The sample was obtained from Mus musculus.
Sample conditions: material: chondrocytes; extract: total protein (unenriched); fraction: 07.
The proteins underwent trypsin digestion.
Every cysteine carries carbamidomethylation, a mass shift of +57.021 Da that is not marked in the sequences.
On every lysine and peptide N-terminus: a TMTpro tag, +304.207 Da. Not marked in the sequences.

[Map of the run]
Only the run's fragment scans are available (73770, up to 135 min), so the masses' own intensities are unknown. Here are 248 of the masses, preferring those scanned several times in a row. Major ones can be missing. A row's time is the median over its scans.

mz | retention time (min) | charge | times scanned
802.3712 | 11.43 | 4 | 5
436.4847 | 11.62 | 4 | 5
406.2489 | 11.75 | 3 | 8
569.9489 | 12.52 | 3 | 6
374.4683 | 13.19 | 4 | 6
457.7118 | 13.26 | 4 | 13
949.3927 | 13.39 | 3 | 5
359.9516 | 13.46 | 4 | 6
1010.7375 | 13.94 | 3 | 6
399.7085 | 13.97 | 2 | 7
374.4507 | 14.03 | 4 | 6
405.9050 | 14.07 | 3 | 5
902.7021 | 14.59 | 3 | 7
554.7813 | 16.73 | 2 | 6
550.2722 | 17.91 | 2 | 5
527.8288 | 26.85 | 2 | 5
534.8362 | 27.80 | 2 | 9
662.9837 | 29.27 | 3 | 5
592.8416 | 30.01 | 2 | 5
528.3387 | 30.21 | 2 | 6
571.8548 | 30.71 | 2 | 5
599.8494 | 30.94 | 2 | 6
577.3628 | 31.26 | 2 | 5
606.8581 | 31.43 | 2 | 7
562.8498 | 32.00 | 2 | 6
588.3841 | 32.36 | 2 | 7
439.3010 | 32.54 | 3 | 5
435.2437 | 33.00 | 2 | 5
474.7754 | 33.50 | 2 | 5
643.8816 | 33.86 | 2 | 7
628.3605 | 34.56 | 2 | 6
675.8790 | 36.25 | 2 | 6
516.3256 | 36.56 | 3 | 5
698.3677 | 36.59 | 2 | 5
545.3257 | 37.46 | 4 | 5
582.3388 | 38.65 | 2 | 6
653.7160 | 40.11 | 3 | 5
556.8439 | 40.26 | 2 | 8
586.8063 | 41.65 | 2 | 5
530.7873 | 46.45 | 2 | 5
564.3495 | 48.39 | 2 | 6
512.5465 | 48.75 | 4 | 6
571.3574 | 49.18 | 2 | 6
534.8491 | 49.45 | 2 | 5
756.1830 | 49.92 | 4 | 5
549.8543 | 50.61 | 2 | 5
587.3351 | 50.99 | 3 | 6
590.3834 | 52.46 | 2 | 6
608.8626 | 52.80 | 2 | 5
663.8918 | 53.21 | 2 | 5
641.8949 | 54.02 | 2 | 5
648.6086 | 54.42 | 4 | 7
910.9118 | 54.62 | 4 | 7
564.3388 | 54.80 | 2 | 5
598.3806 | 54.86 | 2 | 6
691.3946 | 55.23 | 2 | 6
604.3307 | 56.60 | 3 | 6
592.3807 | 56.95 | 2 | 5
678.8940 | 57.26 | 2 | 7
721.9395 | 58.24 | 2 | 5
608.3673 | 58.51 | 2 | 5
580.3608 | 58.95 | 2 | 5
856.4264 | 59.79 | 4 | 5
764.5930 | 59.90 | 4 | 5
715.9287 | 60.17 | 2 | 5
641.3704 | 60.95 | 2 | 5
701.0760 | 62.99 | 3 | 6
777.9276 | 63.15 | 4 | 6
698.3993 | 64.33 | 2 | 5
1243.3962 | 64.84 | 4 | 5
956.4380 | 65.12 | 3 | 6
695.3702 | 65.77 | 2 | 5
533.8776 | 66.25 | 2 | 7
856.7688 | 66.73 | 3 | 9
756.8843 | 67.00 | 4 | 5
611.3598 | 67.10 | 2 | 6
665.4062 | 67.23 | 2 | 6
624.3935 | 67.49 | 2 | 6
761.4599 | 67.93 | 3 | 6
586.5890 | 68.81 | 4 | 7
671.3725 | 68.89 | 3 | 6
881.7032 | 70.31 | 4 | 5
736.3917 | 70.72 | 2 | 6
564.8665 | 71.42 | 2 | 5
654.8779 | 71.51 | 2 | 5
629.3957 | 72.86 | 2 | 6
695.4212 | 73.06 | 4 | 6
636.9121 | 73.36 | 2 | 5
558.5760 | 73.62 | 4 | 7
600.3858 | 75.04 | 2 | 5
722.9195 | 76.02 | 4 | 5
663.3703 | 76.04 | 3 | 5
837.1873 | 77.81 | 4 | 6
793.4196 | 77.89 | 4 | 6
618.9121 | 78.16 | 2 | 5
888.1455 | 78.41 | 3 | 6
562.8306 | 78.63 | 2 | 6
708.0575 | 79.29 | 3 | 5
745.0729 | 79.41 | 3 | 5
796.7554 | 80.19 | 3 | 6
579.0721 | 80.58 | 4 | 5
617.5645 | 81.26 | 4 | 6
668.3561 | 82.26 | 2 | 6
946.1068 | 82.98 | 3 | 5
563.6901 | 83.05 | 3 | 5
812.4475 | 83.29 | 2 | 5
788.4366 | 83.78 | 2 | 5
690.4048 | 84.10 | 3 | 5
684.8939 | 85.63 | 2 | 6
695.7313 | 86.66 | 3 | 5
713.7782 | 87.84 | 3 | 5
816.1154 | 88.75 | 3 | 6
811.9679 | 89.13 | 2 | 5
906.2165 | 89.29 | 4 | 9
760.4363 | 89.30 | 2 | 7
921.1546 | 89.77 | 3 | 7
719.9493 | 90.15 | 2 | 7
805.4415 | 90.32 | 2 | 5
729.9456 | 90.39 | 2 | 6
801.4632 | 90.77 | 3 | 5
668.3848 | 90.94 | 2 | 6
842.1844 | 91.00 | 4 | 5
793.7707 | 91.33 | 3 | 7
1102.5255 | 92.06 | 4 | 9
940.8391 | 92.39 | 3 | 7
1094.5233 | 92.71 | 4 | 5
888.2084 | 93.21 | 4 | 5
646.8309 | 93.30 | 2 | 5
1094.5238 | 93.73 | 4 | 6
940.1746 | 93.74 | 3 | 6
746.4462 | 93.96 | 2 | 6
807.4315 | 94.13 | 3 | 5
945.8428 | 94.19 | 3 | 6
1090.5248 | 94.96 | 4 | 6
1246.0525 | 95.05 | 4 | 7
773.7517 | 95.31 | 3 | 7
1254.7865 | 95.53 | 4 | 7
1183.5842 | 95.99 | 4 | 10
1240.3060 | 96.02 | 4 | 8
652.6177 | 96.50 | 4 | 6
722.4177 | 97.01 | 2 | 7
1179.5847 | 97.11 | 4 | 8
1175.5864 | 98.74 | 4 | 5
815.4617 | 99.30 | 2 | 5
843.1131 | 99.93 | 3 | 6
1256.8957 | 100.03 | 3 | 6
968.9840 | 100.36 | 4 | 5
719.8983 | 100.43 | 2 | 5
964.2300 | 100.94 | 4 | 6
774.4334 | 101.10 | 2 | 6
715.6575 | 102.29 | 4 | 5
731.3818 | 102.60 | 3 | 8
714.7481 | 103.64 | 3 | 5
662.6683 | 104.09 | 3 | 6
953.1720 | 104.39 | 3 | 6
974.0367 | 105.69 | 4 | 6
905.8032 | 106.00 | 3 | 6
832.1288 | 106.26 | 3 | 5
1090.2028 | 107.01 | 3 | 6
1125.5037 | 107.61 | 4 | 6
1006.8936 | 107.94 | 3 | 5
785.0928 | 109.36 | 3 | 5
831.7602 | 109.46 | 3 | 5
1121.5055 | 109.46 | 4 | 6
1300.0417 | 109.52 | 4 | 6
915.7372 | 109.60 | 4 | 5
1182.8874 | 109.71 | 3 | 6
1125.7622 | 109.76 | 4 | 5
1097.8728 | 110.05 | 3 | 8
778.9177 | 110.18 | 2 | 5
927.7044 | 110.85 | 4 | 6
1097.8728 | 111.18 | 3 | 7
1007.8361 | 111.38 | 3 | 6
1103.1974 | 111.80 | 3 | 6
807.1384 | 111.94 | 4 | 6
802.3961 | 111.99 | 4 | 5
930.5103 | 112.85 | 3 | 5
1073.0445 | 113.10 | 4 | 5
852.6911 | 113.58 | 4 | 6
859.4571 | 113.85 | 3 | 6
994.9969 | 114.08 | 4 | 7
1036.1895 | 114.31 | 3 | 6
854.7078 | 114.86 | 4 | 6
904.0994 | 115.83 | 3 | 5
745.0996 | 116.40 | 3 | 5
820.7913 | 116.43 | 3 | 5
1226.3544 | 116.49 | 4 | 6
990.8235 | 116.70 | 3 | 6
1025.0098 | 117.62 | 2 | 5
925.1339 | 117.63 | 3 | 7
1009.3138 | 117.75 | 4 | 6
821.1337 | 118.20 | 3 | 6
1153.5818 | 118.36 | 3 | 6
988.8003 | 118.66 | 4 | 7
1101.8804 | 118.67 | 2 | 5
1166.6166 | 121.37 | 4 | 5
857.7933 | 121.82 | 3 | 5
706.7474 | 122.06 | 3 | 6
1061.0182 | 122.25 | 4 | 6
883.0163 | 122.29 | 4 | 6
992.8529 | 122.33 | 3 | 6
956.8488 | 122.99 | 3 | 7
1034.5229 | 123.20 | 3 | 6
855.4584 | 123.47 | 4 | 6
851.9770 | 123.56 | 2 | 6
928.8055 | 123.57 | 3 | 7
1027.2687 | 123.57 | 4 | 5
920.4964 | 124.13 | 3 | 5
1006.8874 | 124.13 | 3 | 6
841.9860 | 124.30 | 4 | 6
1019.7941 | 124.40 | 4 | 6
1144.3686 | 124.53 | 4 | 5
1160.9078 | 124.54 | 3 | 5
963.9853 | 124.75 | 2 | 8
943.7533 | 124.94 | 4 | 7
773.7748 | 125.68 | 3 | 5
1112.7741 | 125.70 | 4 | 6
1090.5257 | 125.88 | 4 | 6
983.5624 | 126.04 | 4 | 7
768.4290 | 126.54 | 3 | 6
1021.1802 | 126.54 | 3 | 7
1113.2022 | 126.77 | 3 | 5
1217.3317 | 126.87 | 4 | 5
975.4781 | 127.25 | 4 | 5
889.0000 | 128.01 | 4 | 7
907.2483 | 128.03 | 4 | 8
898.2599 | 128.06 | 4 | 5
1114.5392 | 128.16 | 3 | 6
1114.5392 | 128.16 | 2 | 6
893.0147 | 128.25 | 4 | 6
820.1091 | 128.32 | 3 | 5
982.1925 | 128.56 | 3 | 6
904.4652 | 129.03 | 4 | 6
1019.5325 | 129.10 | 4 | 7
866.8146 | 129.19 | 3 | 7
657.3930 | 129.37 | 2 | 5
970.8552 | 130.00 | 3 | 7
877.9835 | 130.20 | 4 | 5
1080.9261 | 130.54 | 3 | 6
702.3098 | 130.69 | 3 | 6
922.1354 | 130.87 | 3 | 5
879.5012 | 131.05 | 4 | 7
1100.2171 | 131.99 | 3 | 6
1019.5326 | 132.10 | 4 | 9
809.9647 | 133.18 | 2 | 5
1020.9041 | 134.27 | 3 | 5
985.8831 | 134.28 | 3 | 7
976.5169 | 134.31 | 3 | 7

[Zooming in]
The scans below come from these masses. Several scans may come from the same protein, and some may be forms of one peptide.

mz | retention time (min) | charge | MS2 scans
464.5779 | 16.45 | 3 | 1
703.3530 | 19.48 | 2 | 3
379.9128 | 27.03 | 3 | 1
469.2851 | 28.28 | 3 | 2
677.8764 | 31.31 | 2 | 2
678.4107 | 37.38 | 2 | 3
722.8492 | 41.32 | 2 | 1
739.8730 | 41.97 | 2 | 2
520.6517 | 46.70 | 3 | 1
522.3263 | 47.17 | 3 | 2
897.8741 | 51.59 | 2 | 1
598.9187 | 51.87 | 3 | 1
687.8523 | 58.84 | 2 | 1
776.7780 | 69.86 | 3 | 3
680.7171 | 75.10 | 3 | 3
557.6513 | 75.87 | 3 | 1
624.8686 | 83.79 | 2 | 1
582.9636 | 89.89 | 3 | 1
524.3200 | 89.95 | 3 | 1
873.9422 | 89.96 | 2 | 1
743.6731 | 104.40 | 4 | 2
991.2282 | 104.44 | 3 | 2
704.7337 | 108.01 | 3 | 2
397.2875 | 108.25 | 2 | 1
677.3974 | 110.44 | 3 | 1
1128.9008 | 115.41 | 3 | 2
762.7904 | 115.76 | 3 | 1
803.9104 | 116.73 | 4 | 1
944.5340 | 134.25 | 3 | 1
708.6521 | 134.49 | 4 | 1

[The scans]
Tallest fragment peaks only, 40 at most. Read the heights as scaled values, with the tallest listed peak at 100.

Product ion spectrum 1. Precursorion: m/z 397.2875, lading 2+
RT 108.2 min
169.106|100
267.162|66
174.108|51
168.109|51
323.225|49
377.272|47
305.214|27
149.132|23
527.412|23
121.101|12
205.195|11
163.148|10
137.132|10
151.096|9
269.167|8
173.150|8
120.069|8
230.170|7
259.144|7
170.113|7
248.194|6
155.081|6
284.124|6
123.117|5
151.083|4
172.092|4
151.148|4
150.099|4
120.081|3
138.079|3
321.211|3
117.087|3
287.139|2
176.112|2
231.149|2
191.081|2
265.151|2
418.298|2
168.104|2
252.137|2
Ions assigned: no ion series assigned
Peptide candidates: no peptide assigned

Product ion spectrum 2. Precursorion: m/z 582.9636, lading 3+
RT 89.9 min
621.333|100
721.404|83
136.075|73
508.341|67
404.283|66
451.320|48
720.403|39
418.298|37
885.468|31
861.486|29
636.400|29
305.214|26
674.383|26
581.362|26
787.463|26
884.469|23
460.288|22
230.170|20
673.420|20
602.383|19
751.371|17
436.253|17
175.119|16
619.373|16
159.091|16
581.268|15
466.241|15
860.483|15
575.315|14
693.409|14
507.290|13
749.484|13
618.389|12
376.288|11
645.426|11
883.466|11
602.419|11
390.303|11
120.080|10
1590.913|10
Ions assigned: 175.119 y1 +R | 466.241 y3 +QY | 581.268 y4 +D | 751.371 y6 +GL | 418.298 b1 +I | 581.362 b2 +Y | 390.303 a1 | 136.075 immonium Y | 159.091 immonium W | 305.214 tag ion
Peptide candidates:
- IYWNDGLDQYR: 99%
Source protein: Bifunctional 3'-phosphoadenosine 5'-phosphosulfate synthase 1 (Papss1, Q60967)

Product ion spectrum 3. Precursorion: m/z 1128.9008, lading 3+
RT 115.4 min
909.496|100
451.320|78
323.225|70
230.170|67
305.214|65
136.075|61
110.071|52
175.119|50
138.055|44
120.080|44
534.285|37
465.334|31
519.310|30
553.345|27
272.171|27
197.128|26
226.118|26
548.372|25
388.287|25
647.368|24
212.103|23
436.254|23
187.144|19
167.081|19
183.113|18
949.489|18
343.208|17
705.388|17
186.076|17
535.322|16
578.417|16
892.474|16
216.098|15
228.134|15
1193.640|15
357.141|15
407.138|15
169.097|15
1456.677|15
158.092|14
Ions assigned: 175.119 y1 +R | 272.171 y2 +P | 343.208 y3 +A | 553.345 y5 +PL | 909.496 y8 +PQM | 1193.640 y11 +GNI | 534.285 b2 +ND | 647.368 b3 +I | 892.474 b6 +GTS | 949.489 b7 +G | 1456.677 b11 | 158.092 y1-17 | 136.075 immonium Y | 305.214 tag ion
Peptide candidates:
- NDIGTSGYSQEVVCYTLGNIPQMPLAPR: 90%
Source protein: Fibronectin type III domain-containing protein 3B (Fndc3b, Q6NWW9)

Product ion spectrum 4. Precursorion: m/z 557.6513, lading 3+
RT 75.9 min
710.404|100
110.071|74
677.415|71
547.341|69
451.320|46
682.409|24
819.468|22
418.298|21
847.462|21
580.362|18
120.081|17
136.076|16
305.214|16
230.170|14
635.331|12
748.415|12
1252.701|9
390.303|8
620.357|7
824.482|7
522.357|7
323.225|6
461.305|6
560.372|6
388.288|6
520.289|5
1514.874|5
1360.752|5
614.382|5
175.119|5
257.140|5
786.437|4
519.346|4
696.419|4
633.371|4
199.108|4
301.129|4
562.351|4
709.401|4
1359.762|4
Ions assigned: 451.320 y1 +K | 580.362 y2 +E | 677.415 y3 +P | 824.482 y4 +F | 418.298 b1 +L | 547.341 b2 +E | 710.404 b3 +Y | 847.462 b4 +H | 562.351 y2-18 | 390.303 a1 | 519.346 a2 | 682.409 a3 | 819.468 a4 | 301.129 int. YH | 110.071 immonium H | 120.081 immonium F | 136.076 immonium Y | 305.214 tag ion
Peptide candidates:
- LEYHFPEK: 99%
Source protein: 3-phosphoinositide-dependent protein kinase 1 (Pdpk1, Q9Z2A0)

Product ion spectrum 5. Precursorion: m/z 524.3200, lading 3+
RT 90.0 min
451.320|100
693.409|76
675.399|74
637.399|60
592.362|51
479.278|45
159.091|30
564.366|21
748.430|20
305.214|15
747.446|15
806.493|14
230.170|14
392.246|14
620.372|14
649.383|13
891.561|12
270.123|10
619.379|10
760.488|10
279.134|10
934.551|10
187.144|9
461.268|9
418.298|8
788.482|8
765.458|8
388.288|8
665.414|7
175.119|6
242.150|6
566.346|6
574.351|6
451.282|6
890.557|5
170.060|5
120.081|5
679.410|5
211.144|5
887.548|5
Ions assigned: 451.320 y1 +K | 637.399 y2 +W | 765.458 y3 +Q | 392.246 b1 +S | 479.278 b2 +S | 592.362 b3 +L | 693.409 b4 +T | 806.493 b5 +L | 934.551 b6 +Q | 620.372 y2-17 | 747.446 y3-18 | 748.430 y3-17 | 461.268 b2-18 | 574.351 b3-18 | 675.399 b4-18 | 788.482 b5-18 | 451.282 a2 | 564.366 a3 | 665.414 a4 | 242.150 int. LQ | 159.091 immonium W | 305.214 tag ion
Peptide candidates:
- SSLTLQWK: 99%
Source protein: Fibronectin type III domain-containing protein 3B (Fndc3b, Q6NWW9)

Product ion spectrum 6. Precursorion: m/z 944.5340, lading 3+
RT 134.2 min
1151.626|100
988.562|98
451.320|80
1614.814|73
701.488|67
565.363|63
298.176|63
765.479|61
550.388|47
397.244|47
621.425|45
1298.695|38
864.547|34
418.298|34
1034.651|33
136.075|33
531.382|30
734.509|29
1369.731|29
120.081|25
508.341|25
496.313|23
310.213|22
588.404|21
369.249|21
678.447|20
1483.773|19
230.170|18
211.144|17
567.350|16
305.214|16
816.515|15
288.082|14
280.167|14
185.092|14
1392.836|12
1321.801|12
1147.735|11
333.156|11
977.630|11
Ions assigned: 451.320 y1 +K | 550.388 y2 +V | 621.425 y3 +A | 734.509 y4 +L | 418.298 b1 +I | 531.382 b2 +I | 588.404 b3 +G | 701.488 b4 +I | 816.515 b5 +N[Deamidated] | 988.562 b7 +GD | 1151.626 b8 +Y | 1298.695 b9 +F | 1369.731 b10 +A | 1483.773 b11 +N | 1614.814 b12 +M | 288.082 int. N[Deamidated]GD | 333.156 int. FAN | 120.081 immonium F | 136.075 immonium Y | 305.214 tag ion
Peptide candidates:
- IIGIN[Deamidated]GDYFANMVVDAVLAVK: 99%
Source protein: T-complex protein 1 subunit alpha (Tcp1, P11983)

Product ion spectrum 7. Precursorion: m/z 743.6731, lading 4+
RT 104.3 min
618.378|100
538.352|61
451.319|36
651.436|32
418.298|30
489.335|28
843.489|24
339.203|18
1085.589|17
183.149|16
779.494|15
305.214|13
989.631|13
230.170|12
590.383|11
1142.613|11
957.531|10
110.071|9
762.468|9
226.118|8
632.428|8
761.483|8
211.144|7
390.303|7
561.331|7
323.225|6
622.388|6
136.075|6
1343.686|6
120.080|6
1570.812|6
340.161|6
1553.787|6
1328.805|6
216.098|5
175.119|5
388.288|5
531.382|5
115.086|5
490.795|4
Ions assigned: 451.319 y1 +K | 538.352 y2 +S | 651.436 y3 +L | 779.494 y4 +Q | 989.631 y6 +PI | 418.298 b1 +L | 489.335 b2 +A | 618.378 b3 +E | 843.489 b5 +PQ | 957.531 b6 +N | 1085.589 b7 +Q | 1142.613 b8 +G | 1343.686 b10 +NS | 1570.812 b12 +QV | 761.483 y4-18 | 762.468 y4-17 | 1553.787 b12-17 | 390.303 a1 | 590.383 a3 | 183.149 int. PI-28 | 211.144 int. PI | 216.098 int. SQ | 226.118 int. PQ | 339.203 int. PIQ | 340.161 int. PQN | 305.214 tag ion
Peptide candidates:
- LAEPQNQGNSQVLLDAPIQLSK: 99%
Source protein: ATP-binding cassette sub-family F member 3 (Abcf3, Q8K268)

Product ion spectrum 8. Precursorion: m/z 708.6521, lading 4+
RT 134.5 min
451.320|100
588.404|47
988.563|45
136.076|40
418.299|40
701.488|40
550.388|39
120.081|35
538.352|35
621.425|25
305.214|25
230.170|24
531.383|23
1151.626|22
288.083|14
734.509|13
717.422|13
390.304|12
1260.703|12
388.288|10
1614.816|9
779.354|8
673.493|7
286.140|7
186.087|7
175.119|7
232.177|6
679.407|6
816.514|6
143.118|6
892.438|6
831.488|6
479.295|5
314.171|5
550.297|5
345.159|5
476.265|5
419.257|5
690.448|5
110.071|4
The same neutral mass as scan 6, at another charge and at about the same time. Shared peaks include scan 6's b5, b7, b8, b12, y1, y2, y3 and y4.
Ions assigned: 451.320 y1 +K | 550.388 y2 +V | 621.425 y3 +A | 734.509 y4 +L | 418.299 b1 +I | 531.383 b2 +I | 588.404 b3 +G | 701.488 b4 +I | 816.514 b5 +N[Deamidated] | 988.563 b7 +GD | 1151.626 b8 +Y | 1614.816 b12 | 390.304 a1 | 673.493 a4 | 186.087 int. AN | 286.140 int. GIN[Deamidated] | 288.083 int. N[Deamidated]GD | 314.171 int. VVD | 345.159 int. NMV | 120.081 immonium F | 136.076 immonium Y | 305.214 tag ion
Peptide candidates:
- IIGIN[Deamidated]GDYFANMVVDAVLAVK: 99%
Source protein: T-complex protein 1 subunit alpha (Tcp1, P11983)

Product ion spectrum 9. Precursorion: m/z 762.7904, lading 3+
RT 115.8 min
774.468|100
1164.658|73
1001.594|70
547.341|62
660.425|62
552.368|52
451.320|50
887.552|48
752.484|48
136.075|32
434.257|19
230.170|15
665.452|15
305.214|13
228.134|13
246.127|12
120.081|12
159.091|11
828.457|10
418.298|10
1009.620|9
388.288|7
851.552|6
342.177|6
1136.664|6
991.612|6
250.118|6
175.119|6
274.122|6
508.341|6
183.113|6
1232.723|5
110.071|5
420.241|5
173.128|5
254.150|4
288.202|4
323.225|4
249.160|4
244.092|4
Ions assigned: 451.320 y1 +K | 552.368 y2 +T | 665.452 y3 +L | 752.484 y4 +S | 851.552 y5 +V | 1009.620 y7 +GT | 434.257 b1 +E | 547.341 b2 +L | 660.425 b3 +I | 774.468 b4 +N | 887.552 b5 +L | 1001.594 b6 +N | 1164.658 b7 +Y | 991.612 y7-18 | 1136.664 a7 | 228.134 int. IN | 342.177 int. NLN | 136.075 immonium Y | 305.214 tag ion
Peptide candidates:
- ELINLNYIGTVSLTK: 99%
Source protein: Dehydrogenase/reductase SDR family member 7 (Dhrs7, Q9CXR1)

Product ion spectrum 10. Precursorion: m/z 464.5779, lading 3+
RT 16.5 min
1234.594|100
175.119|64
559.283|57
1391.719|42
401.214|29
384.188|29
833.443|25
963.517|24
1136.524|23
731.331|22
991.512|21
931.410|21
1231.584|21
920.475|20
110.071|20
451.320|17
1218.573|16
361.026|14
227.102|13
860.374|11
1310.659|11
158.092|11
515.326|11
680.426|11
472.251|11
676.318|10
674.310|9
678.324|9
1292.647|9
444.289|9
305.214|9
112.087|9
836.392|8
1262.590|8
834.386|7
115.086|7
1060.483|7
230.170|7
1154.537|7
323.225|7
Ions assigned: 175.119 y1 +R | 401.214 y3 +PE | 472.251 y4 +A | 559.283 y5 +S | 674.310 y6 +D | 731.331 y7 +G | 860.374 y8 +E | 931.410 y9 +A | 833.443 b5 | 920.475 b6 +S | 991.512 b7 +A | 158.092 y1-17 | 384.188 y3-17 | 515.326 b2-17 | 963.517 a7 | 1391.719 precursor | 227.102 int. PE | 112.087 immonium R-17 | 305.214 tag ion
Peptide candidates:
- RAEGDSAPER: 99%
Source protein: AF4/FMR2 family member 1 (Aff1, O88573)

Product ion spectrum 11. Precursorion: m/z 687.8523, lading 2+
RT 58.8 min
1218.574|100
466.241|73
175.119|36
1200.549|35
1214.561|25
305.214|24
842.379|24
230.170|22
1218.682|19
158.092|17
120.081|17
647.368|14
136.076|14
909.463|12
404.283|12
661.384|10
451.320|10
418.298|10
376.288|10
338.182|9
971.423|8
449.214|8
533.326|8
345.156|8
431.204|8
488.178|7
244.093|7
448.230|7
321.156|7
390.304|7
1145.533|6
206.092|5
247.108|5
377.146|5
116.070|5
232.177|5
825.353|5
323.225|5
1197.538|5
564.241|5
Ions assigned: 175.119 y1 +R | 338.182 y2 +Y | 466.241 y3 +Q | 842.379 y7 | 971.423 y8 +E | 404.283 b1 +V | 533.326 b2 +E | 647.368 b4 +GG | 909.463 b6 +FD | 158.092 y1-17 | 321.156 y2-17 | 448.230 y3-18 | 449.214 y3-17 | 564.241 y4-17 | 825.353 y7-17 | 376.288 a1 | 244.093 int. DQ | 377.146 int. GGFD | 120.081 immonium F | 136.076 immonium Y | 305.214 tag ion
Peptide candidates:
- VEGGFDQYR: 99%
Source protein: ATP-binding cassette sub-family F member 3 (Abcf3, Q8K268)

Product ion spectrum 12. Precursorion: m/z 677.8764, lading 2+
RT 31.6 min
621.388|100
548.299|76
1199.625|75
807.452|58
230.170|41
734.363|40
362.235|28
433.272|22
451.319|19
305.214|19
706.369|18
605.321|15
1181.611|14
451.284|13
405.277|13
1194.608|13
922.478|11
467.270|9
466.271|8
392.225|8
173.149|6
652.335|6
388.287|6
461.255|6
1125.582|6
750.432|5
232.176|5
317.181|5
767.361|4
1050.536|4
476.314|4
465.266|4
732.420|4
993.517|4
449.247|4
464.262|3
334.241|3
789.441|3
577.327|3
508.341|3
Ions assigned: 451.319 y1 +K | 807.452 y5 | 922.478 y6 +D | 433.272 b1 +Q | 548.299 b2 +D | 789.441 y5-18 | 405.277 a1 | 305.214 tag ion
Peptide candidates:
- QDPSGDK: 80%
- none of these: 20%
Source protein: L antigen family member 3 (Ctag2, Q9D9S4), if the peptide is right

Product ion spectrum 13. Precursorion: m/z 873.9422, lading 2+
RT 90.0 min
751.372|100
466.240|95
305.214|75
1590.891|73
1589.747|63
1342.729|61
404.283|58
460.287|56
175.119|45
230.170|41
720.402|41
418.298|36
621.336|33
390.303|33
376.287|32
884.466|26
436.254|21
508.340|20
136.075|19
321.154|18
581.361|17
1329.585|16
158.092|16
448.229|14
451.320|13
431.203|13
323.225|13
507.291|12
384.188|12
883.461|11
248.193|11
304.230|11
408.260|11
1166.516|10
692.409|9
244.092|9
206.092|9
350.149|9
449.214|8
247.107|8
The same neutral mass as scan 2, in a different charge state and at about the same time. The peaks in common include scan 2's b1, b2, y1, y3 and y6.
Ions assigned: 175.119 y1 +R | 466.240 y3 +QY | 751.372 y6 +GLD | 1166.516 y9 +WND | 1329.585 y10 +Y | 418.298 b1 +I | 581.361 b2 +Y | 158.092 y1-17 | 321.154 y2-17 | 448.229 y3-18 | 449.214 y3-17 | 390.303 a1 | 136.075 immonium Y | 305.214 tag ion
Peptide candidates:
- IYWNDGLDQYR: 99%
Source protein: Bifunctional 3'-phosphoadenosine 5'-phosphosulfate synthase 1 (Papss1, Q60967)

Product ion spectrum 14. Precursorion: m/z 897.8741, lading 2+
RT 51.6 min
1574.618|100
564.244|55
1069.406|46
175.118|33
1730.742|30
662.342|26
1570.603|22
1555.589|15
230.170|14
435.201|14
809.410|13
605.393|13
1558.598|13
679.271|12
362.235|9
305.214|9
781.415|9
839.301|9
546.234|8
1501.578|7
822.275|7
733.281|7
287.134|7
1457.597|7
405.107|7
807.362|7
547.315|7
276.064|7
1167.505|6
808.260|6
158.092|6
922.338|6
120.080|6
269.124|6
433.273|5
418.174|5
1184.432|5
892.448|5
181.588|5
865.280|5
Ions assigned: 175.118 y1 +R | 435.201 y3 +ME | 564.244 y4 +E | 679.271 y5 +D | 839.301 y6 +C | 362.235 b1 +G | 433.273 b2 +A | 547.315 b3 +N | 662.342 b4 +D | 809.410 b5 +F | 158.092 y1-17 | 287.134 y2-17 | 418.174 y3-17 | 546.234 y4-18 | 822.275 y6-17 | 922.338 y7-64 | 1069.406 y8-64 | 1184.432 y9-64 | 892.448 b6-64 | 1167.505 b8-64 | 781.415 a5 | 405.107 int. CDE | 120.080 immonium F | 305.214 tag ion
Peptide candidates:
- GANDFM[Oxidation]CDEMER: 99%
Source protein: T-complex protein 1 subunit alpha (Tcp1, P11983)

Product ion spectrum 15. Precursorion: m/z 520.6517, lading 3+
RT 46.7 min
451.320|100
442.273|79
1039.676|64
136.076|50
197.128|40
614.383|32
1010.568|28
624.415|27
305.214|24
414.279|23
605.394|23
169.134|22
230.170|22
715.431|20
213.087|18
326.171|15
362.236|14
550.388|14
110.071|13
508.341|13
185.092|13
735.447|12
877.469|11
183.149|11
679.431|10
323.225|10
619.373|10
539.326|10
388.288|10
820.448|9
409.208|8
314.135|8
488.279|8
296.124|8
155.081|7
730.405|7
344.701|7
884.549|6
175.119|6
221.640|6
Ions assigned: 451.320 y1 +K | 550.388 y2 +V | 679.431 y3 +E | 442.273 b1 +H | 221.640 b1(2+) | 539.326 b2 +P | 1010.568 b6 | 735.447 b4-18 | 414.279 a1 | 624.415 a3 | 110.071 immonium H | 305.214 tag ion
Peptide candidates:
- HPLTQEVK: 99%
Source protein: Small ribosomal subunit protein bS6m (Mrps6, P58064)

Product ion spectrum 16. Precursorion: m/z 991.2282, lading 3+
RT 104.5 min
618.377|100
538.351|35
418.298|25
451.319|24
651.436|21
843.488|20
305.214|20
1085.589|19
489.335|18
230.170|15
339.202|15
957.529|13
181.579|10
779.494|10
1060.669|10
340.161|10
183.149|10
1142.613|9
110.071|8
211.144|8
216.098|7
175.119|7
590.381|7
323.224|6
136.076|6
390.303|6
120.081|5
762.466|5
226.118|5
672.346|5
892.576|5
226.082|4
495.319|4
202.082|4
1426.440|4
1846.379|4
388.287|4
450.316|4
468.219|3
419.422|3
The same neutral mass as scan 7, in a different charge state and at about the same time. Shared peaks include scan 7's b5, b6, b7, b8, y1, y2, y3 and y4.
Ions assigned: 451.319 y1 +K | 538.351 y2 +S | 651.436 y3 +L | 779.494 y4 +Q | 892.576 y5 +I | 495.319 y6(2+) +P | 1060.669 y7 +A | 418.298 b1 +L | 489.335 b2 +A | 618.377 b3 +E | 843.488 b5 +PQ | 957.529 b6 +N | 1085.589 b7 +Q | 1142.613 b8 +G | 762.466 y4-17 | 390.303 a1 | 590.381 a3 | 183.149 int. PI-28 | 202.082 int. NS | 211.144 int. PI | 216.098 int. SQ | 226.118 int. PQ | 339.202 int. PIQ | 340.161 int. PQN | 468.219 int. PQNQ | 305.214 tag ion
Peptide candidates:
- LAEPQNQGNSQVLLDAPIQLSK: 99%
Source protein: ATP-binding cassette sub-family F member 3 (Abcf3, Q8K268)

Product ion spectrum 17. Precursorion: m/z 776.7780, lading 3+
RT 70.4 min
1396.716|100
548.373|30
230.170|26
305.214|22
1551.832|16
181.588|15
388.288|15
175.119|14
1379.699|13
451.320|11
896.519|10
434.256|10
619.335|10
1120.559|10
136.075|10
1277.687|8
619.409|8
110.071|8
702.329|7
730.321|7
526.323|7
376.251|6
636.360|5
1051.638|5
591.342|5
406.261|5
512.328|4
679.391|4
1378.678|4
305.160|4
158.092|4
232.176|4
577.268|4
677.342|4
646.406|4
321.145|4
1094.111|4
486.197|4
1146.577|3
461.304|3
Ions assigned: 451.320 y1 +K | 548.373 y2 +P | 619.409 y3 +A | 1277.687 y9 | 434.256 b1 +E | 619.335 b3 +GQ | 1051.638 b4 +K | 526.323 b4(2+) | 406.261 a1 | 591.342 a3 | 305.214 tag ion
Peptide candidates:
- EGQKPPEGFMAPK: 99%
Source protein: Bifunctional 3'-phosphoadenosine 5'-phosphosulfate synthase 1 (Papss1, Q60967)

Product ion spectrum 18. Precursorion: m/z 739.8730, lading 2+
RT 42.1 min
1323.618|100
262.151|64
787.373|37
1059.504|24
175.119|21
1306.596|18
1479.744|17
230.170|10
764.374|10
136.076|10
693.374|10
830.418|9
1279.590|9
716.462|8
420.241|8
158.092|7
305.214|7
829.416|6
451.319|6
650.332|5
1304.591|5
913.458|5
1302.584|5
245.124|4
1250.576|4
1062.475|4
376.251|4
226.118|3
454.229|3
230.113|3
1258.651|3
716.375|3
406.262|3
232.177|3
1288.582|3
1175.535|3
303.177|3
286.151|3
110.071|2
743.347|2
Ions assigned: 175.119 y1 +R | 262.151 y2 +S | 829.416 y9 | 1059.504 y11 +TE | 420.241 b1 +D | 650.332 b3 +TE | 764.374 b5 +GG | 158.092 y1-17 | 245.124 y2-17 | 226.118 int. GPA | 454.229 int. PAGLD | 305.214 tag ion
Peptide candidates:
- DTEGGPAGLDSR: 90%
Source protein: Protein phosphatase 1B (Ppm1b, Q99NF7)

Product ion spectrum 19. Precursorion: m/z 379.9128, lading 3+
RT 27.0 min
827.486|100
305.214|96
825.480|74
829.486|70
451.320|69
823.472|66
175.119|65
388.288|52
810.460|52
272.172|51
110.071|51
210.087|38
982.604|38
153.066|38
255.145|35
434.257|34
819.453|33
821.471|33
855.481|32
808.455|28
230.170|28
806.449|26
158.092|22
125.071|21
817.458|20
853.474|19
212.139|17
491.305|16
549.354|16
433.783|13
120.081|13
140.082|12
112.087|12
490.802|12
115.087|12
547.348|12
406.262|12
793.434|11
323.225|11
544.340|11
Ions assigned: no ion series assigned
Peptide candidates: not identified

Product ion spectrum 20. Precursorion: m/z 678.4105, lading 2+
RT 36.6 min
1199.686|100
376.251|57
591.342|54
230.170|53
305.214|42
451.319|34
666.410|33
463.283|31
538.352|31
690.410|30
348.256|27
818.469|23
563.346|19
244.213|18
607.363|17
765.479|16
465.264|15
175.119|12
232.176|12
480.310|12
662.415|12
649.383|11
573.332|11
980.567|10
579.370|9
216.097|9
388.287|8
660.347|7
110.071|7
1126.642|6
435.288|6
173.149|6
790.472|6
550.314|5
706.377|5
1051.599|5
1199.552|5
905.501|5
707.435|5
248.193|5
Ions assigned: 451.319 y1 +K | 538.352 y2 +S | 666.410 y3 +Q | 765.479 y4 +V | 980.567 y6 +SQ | 376.251 b1 +A | 463.283 b2 +S | 591.342 b3 +Q | 690.410 b4 +V | 818.469 b5 +Q | 905.501 b6 +S | 649.383 y3-17 | 573.332 b3-18 | 348.256 a1 | 435.288 a2 | 563.346 a3 | 662.415 a4 | 790.472 a5 | 216.097 int. SQ | 305.214 tag ion
Peptide candidates:
- ASQVQSK: 99%
Source protein: ATP-binding cassette sub-family F member 3 (Abcf3, Q8K268)

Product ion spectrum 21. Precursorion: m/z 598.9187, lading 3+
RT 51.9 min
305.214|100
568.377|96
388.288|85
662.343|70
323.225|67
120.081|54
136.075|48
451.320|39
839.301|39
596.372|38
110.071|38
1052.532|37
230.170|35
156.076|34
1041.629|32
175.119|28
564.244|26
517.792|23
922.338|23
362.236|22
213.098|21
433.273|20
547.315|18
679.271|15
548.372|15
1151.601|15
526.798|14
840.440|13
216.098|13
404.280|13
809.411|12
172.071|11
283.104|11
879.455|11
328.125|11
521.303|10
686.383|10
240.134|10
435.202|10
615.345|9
Same neutral mass as scan 14, in a different charge state and at about the same time. Shared peaks include that scan's b3, b4, b5, y1, y3, y4, y5 and y6.
Ions assigned: 175.119 y1 +R | 435.202 y3 +ME | 564.244 y4 +E | 679.271 y5 +D | 839.301 y6 +C | 362.236 b1 +G | 433.273 b2 +A | 547.315 b3 +N | 662.343 b4 +D | 809.411 b5 +F | 922.338 y7-64 | 120.081 immonium F | 305.214 tag ion
Peptide candidates:
- GANDFM[Oxidation]CDEMER: 99%
Source protein: T-complex protein 1 subunit alpha (Tcp1, P11983)

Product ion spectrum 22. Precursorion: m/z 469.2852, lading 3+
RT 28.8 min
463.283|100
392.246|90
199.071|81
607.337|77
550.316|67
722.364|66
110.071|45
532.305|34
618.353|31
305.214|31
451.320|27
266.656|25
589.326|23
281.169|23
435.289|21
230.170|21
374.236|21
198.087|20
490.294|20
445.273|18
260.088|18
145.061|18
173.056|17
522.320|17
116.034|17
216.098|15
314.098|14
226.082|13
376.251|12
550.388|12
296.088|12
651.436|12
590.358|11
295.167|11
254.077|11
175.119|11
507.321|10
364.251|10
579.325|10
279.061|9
Ions assigned: 451.320 y1 +K | 550.388 y2 +V | 651.436 y3 +T | 376.251 b1 +A | 490.294 b2 +N | 618.353 b3 +Q | 590.358 a3 | 463.283 precursor-18(3+) | 110.071 immonium H | 305.214 tag ion
Peptide candidates:
- ANQHTVK: 99%
Source protein: Y+L amino acid transporter 2 (Slc7a6, Q8BGK6)

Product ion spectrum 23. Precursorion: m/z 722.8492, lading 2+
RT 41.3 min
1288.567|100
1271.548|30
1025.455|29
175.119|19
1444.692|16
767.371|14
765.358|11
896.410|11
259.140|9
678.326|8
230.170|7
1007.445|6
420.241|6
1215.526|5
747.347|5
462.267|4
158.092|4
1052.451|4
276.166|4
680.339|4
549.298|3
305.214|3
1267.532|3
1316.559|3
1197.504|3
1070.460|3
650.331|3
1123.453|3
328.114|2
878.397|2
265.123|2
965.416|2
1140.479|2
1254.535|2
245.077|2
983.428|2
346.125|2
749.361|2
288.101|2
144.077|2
Ions assigned: 175.119 y1 +R | 276.166 y2 +T | 462.267 y4 +SV | 549.298 y5 +S | 680.339 y6 +M | 767.371 y7 +S | 1025.455 y9 +EE | 420.241 b1 +D | 678.326 b3 +EE | 765.358 b4 +S | 983.428 b6 +MS | 1070.460 b7 +S | 158.092 y1-17 | 259.140 y2-17 | 749.361 y7-18 | 1007.445 y9-18 | 747.347 b4-18 | 965.416 b6-18 | 1052.451 b7-18 | 650.331 a3 | 1444.692 precursor | 328.114 int. EES-18 | 346.125 int. EES | 305.214 tag ion
Peptide candidates:
- DEESMSSVTR: 99%
Source protein: Serine/threonine-protein kinase RIO2 (Riok2, Q9CQS5)

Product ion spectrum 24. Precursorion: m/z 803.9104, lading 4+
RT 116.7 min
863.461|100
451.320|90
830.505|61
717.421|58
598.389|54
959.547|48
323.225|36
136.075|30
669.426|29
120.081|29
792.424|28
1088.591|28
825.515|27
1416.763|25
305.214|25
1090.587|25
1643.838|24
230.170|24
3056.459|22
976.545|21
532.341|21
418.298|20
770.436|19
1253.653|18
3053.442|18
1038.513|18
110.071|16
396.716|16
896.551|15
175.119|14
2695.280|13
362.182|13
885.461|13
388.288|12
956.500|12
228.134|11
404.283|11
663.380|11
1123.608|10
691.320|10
Ions assigned: 175.119 y1 +R | 691.320 y5 | 1038.513 y8 +PLH | 1123.608 b8 | 1643.838 b12 | 110.071 immonium H | 120.081 immonium F | 305.214 tag ion
Peptide candidates:
- Q[Ammonia-loss]IHEGASLPFFEVFVDAPLHVCEQR: 30%
- none of these: 70%
Source protein: Bifunctional 3'-phosphoadenosine 5'-phosphosulfate synthase 1 (Papss1, Q60967), if the peptide is right

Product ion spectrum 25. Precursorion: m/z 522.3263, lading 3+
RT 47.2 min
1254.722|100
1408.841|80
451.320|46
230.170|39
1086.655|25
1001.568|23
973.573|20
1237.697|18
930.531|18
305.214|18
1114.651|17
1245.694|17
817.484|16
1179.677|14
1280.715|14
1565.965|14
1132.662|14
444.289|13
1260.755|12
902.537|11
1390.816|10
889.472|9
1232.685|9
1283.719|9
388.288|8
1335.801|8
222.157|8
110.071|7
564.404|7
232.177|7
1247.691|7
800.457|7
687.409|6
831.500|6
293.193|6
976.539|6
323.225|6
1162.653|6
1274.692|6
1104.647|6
Ions assigned: 451.320 y1 +K | 564.404 y2 +L | 1104.647 y8 | 687.409 b3 +RPE | 930.531 b6 +TAA | 1001.568 b7 +A | 1114.651 b8 +L | 1086.655 y8-18 | 902.537 a6 | 973.573 a7 | 305.214 tag ion
Peptide candidates:
- RPETAAALK: 99%
Source protein: Small ribosomal subunit protein bS6m (Mrps6, P58064)

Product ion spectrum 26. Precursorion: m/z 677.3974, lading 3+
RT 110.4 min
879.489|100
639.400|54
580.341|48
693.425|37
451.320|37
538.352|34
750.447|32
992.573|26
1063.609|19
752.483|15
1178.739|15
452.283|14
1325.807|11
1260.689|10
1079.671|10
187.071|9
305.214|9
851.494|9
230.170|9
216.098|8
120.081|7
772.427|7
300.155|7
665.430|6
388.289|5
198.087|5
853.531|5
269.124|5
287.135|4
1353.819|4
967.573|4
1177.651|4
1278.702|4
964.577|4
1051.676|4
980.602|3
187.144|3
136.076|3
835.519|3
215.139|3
Ions assigned: 451.320 y1 +K | 538.352 y2 +S | 639.400 y3 +T | 752.483 y4 +L | 853.531 y5 +T | 967.573 y6 +N | 452.283 b1 +F | 580.341 b2 +Q | 693.425 b3 +I | 750.447 b4 +G | 879.489 b5 +E | 992.573 b6 +L | 1063.609 b7 +A | 1177.651 b8 +N | 1278.702 b9 +T | 835.519 y5-18 | 1260.689 b9-18 | 665.430 a3 | 851.494 a5 | 964.577 a6 | 187.071 int. GE | 187.144 int. TL-28 | 198.087 int. NT-18 | 215.139 int. TL | 216.098 int. NT | 269.124 int. ANT-18 | 287.135 int. ANT | 300.155 int. IGE | 120.081 immonium F | 305.214 tag ion
Peptide candidates:
- FQIGELANTLTSK: 99%
Source protein: Formin-binding protein 4 (Fnbp4, Q6ZQ03)

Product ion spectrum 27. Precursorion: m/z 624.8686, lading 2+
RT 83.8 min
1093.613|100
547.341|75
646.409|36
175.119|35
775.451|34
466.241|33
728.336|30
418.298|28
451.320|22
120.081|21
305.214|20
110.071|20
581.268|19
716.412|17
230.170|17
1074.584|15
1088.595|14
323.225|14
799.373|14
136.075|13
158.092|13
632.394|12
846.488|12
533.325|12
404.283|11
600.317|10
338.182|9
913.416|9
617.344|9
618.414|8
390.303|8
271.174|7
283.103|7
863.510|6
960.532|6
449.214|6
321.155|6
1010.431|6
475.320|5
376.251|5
Ions assigned: 175.119 y1 +R | 617.344 y5 | 716.412 y6 +V | 404.283 b1 +V | 533.325 b2 +E | 632.394 b3 +V | 158.092 y1-17 | 271.174 y2-17 | 600.317 y5-17 | 305.214 tag ion
Peptide candidates:
- VEVPTMLR: 65%
- none of these: 35%
Source protein: Tyrosine-protein phosphatase non-receptor type 14 (Ptpn14, Q62130), if the peptide is right

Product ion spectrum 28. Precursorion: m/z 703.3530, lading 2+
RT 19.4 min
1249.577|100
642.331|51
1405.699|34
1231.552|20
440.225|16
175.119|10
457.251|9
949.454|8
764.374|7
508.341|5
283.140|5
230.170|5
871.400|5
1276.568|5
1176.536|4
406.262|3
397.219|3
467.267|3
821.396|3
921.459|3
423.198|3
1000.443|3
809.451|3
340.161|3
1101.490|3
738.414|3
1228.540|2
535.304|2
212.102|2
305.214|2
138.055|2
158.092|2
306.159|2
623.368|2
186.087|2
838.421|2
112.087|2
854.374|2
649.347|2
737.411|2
Ions assigned: 175.119 y1 +R | 457.251 y4 +PGQ | 642.331 y6 +GQ | 871.400 y8 +ND | 1000.443 y9 +E | 406.262 b1 +T | 535.304 b2 +E | 649.347 b3 +N | 764.374 b4 +D | 821.396 b5 +G | 949.454 b6 +Q | 158.092 y1-17 | 440.225 y4-17 | 854.374 y8-17 | 921.459 a6 | 1405.699 precursor | 283.140 int. GQP | 340.161 int. GQPG | 112.087 immonium R-17 | 305.214 tag ion
Peptide candidates:
- TENDGQPGQR: 99%
Source protein: Serine/threonine-protein kinase RIO2 (Riok2, Q9CQS5)

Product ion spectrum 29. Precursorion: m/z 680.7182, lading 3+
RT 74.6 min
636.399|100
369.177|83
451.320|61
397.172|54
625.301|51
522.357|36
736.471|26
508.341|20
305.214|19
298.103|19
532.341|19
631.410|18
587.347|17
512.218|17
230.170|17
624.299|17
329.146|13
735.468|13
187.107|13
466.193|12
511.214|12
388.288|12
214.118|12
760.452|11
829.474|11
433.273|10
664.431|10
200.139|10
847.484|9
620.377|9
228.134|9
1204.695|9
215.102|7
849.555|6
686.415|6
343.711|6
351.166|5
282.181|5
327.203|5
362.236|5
Ions assigned: 451.320 y1 +K | 508.341 y2 +G | 664.431 y4 +GV | 433.273 b1 +Q | 532.341 b2 +V | 631.410 b3 +V | 760.452 b4 +E | 847.484 b5 +S | 829.474 b5-18 | 214.118 int. GVG | 305.214 tag ion
Peptide candidates:
- QVVESVGNQMGVGK: 99%
Source protein: Serine/threonine-protein kinase RIO2 (Riok2, Q9CQS5)

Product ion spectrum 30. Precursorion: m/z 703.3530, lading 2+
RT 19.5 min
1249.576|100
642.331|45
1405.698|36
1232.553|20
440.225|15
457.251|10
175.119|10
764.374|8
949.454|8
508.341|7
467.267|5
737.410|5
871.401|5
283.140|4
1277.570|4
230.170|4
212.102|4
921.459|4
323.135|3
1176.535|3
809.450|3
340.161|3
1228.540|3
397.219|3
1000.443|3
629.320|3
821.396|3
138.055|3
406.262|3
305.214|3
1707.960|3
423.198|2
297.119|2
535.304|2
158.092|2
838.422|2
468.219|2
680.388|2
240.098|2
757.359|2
The same precursor as scan 28 and at about the same time. Shared peaks include that scan's b4, b5, b6, y1, y4, y6, y8 and y9.
Ions assigned: 175.119 y1 +R | 457.251 y4 +PGQ | 642.331 y6 +GQ | 757.359 y7 +D | 871.401 y8 +N | 1000.443 y9 +E | 406.262 b1 +T | 535.304 b2 +E | 764.374 b4 +ND | 821.396 b5 +G | 949.454 b6 +Q | 158.092 y1-17 | 440.225 y4-17 | 921.459 a6 | 1405.698 precursor | 283.140 int. GQP | 340.161 int. GQPG | 305.214 tag ion
Peptide candidates:
- TENDGQPGQR: 99%
Source protein: Serine/threonine-protein kinase RIO2 (Riok2, Q9CQS5)

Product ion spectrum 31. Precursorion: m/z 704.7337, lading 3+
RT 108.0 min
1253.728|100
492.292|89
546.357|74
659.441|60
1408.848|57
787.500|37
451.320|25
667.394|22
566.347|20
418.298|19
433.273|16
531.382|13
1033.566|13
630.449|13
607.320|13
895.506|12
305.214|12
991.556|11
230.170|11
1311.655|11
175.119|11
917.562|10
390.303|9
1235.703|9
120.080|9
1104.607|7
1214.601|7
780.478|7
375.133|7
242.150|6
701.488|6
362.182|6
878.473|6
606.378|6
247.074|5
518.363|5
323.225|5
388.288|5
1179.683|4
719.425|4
Ions assigned: 451.320 y1 +K | 566.347 y2 +D | 667.394 y3 +T | 780.478 y4 +L | 895.506 y5 +D | 433.273 b2 +GA | 546.357 b3 +L | 659.441 b4 +L | 787.500 b5 +Q | 1033.566 b7 +MD | 1104.607 b8 +A | 878.473 y5-17 | 991.556 y6-17 | 518.363 a3 | 242.150 int. LQ | 247.074 int. MD | 375.133 int. QMD | 305.214 tag ion
Peptide candidates:
- GALLQMDAIDLTDK: 99%
Source protein: Apoptosis-associated speck-like protein containing a CARD (Pycard, Q9EPB4)

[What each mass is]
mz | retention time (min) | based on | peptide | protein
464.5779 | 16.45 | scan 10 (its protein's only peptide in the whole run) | RAEGDSAPER | Aff1 (rests on one peptide)
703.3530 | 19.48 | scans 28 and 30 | TENDGQPGQR | Riok2
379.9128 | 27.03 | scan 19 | unlabelled | -
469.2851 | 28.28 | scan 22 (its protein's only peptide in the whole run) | ANQHTVK | Slc7a6 (rests on one peptide)
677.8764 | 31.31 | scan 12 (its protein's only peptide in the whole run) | QDPSGDK (uncertain) | Ctag2, if the peptide is right (rests on one peptide)
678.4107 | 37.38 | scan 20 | ASQVQSK | Abcf3
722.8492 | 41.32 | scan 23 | DEESMSSVTR | Riok2
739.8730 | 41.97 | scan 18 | DTEGGPAGLDSR | Ppm1b
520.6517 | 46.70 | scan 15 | HPLTQEVK | Mrps6
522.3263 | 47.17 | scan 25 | RPETAAALK | Mrps6
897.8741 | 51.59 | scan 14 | GANDFM[Oxidation]CDEMER | Tcp1
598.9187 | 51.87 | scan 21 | GANDFM[Oxidation]CDEMER | Tcp1
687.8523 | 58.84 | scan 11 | VEGGFDQYR | Abcf3
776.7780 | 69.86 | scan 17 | EGQKPPEGFMAPK | Papss1
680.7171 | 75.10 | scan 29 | QVVESVGNQMGVGK | Riok2
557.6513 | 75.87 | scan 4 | LEYHFPEK | Pdpk1
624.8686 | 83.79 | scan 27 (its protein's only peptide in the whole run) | VEVPTMLR (uncertain) | Ptpn14, if the peptide is right (rests on one peptide)
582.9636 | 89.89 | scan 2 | IYWNDGLDQYR | Papss1
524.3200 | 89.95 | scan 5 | SSLTLQWK | Fndc3b
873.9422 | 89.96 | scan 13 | IYWNDGLDQYR | Papss1
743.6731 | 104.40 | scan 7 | LAEPQNQGNSQVLLDAPIQLSK | Abcf3
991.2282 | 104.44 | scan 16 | LAEPQNQGNSQVLLDAPIQLSK | Abcf3
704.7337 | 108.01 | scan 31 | GALLQMDAIDLTDK | Pycard
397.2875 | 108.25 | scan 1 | unlabelled | -
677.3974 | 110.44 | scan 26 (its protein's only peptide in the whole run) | FQIGELANTLTSK | Fnbp4 (rests on one peptide)
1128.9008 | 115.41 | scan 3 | NDIGTSGYSQEVVCYTLGNIPQMPLAPR | Fndc3b
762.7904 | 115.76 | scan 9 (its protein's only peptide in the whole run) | ELINLNYIGTVSLTK | Dhrs7 (rests on one peptide)
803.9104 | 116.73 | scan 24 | Q[Ammonia-loss]IHEGASLPFFEVFVDAPLHVCEQR (only a guess) | Papss1, if the peptide is right
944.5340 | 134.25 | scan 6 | IIGIN[Deamidated]GDYFANMVVDAVLAVK | Tcp1
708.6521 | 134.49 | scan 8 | IIGIN[Deamidated]GDYFANMVVDAVLAVK | Tcp1

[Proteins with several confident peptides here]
- Scans 2, 13 and 17: 2 peptides of Bifunctional 3'-phosphoadenosine 5'-phosphosulfate synthase 1 (Papss1, Q60967). These scans cover residues 387-397 and 597-609 of its 624 residues. Scan 24 may belong here too.
- Scans 3 and 5: 2 peptides of Fibronectin type III domain-containing protein 3B (Fndc3b, Q6NWW9). These scans cover residues 396-403 and 458-485 of its 1207 residues.
- Scans 6, 8, 14 and 21: 2 peptides of T-complex protein 1 subunit alpha (Tcp1, P11983). These scans cover residues 160-180 and 379-390 of its 556 residues.
- Scans 7, 11, 16 and 20: 3 peptides of ATP-binding cassette sub-family F member 3 (Abcf3, Q8K268). These scans cover residues 74-95, 451-457 and 688-696 of its 709 residues.
- Scans 15 and 25: 2 peptides of Small ribosomal subunit protein bS6m (Mrps6, P58064). These scans cover residues 15-23 and 96-103 of its 125 residues.
- Scans 23, 28, 29 and 30: 3 peptides of Serine/threonine-protein kinase RIO2 (Riok2, Q9CQS5). These scans cover residues 92-105, 423-432 and 462-471 of its 547 residues.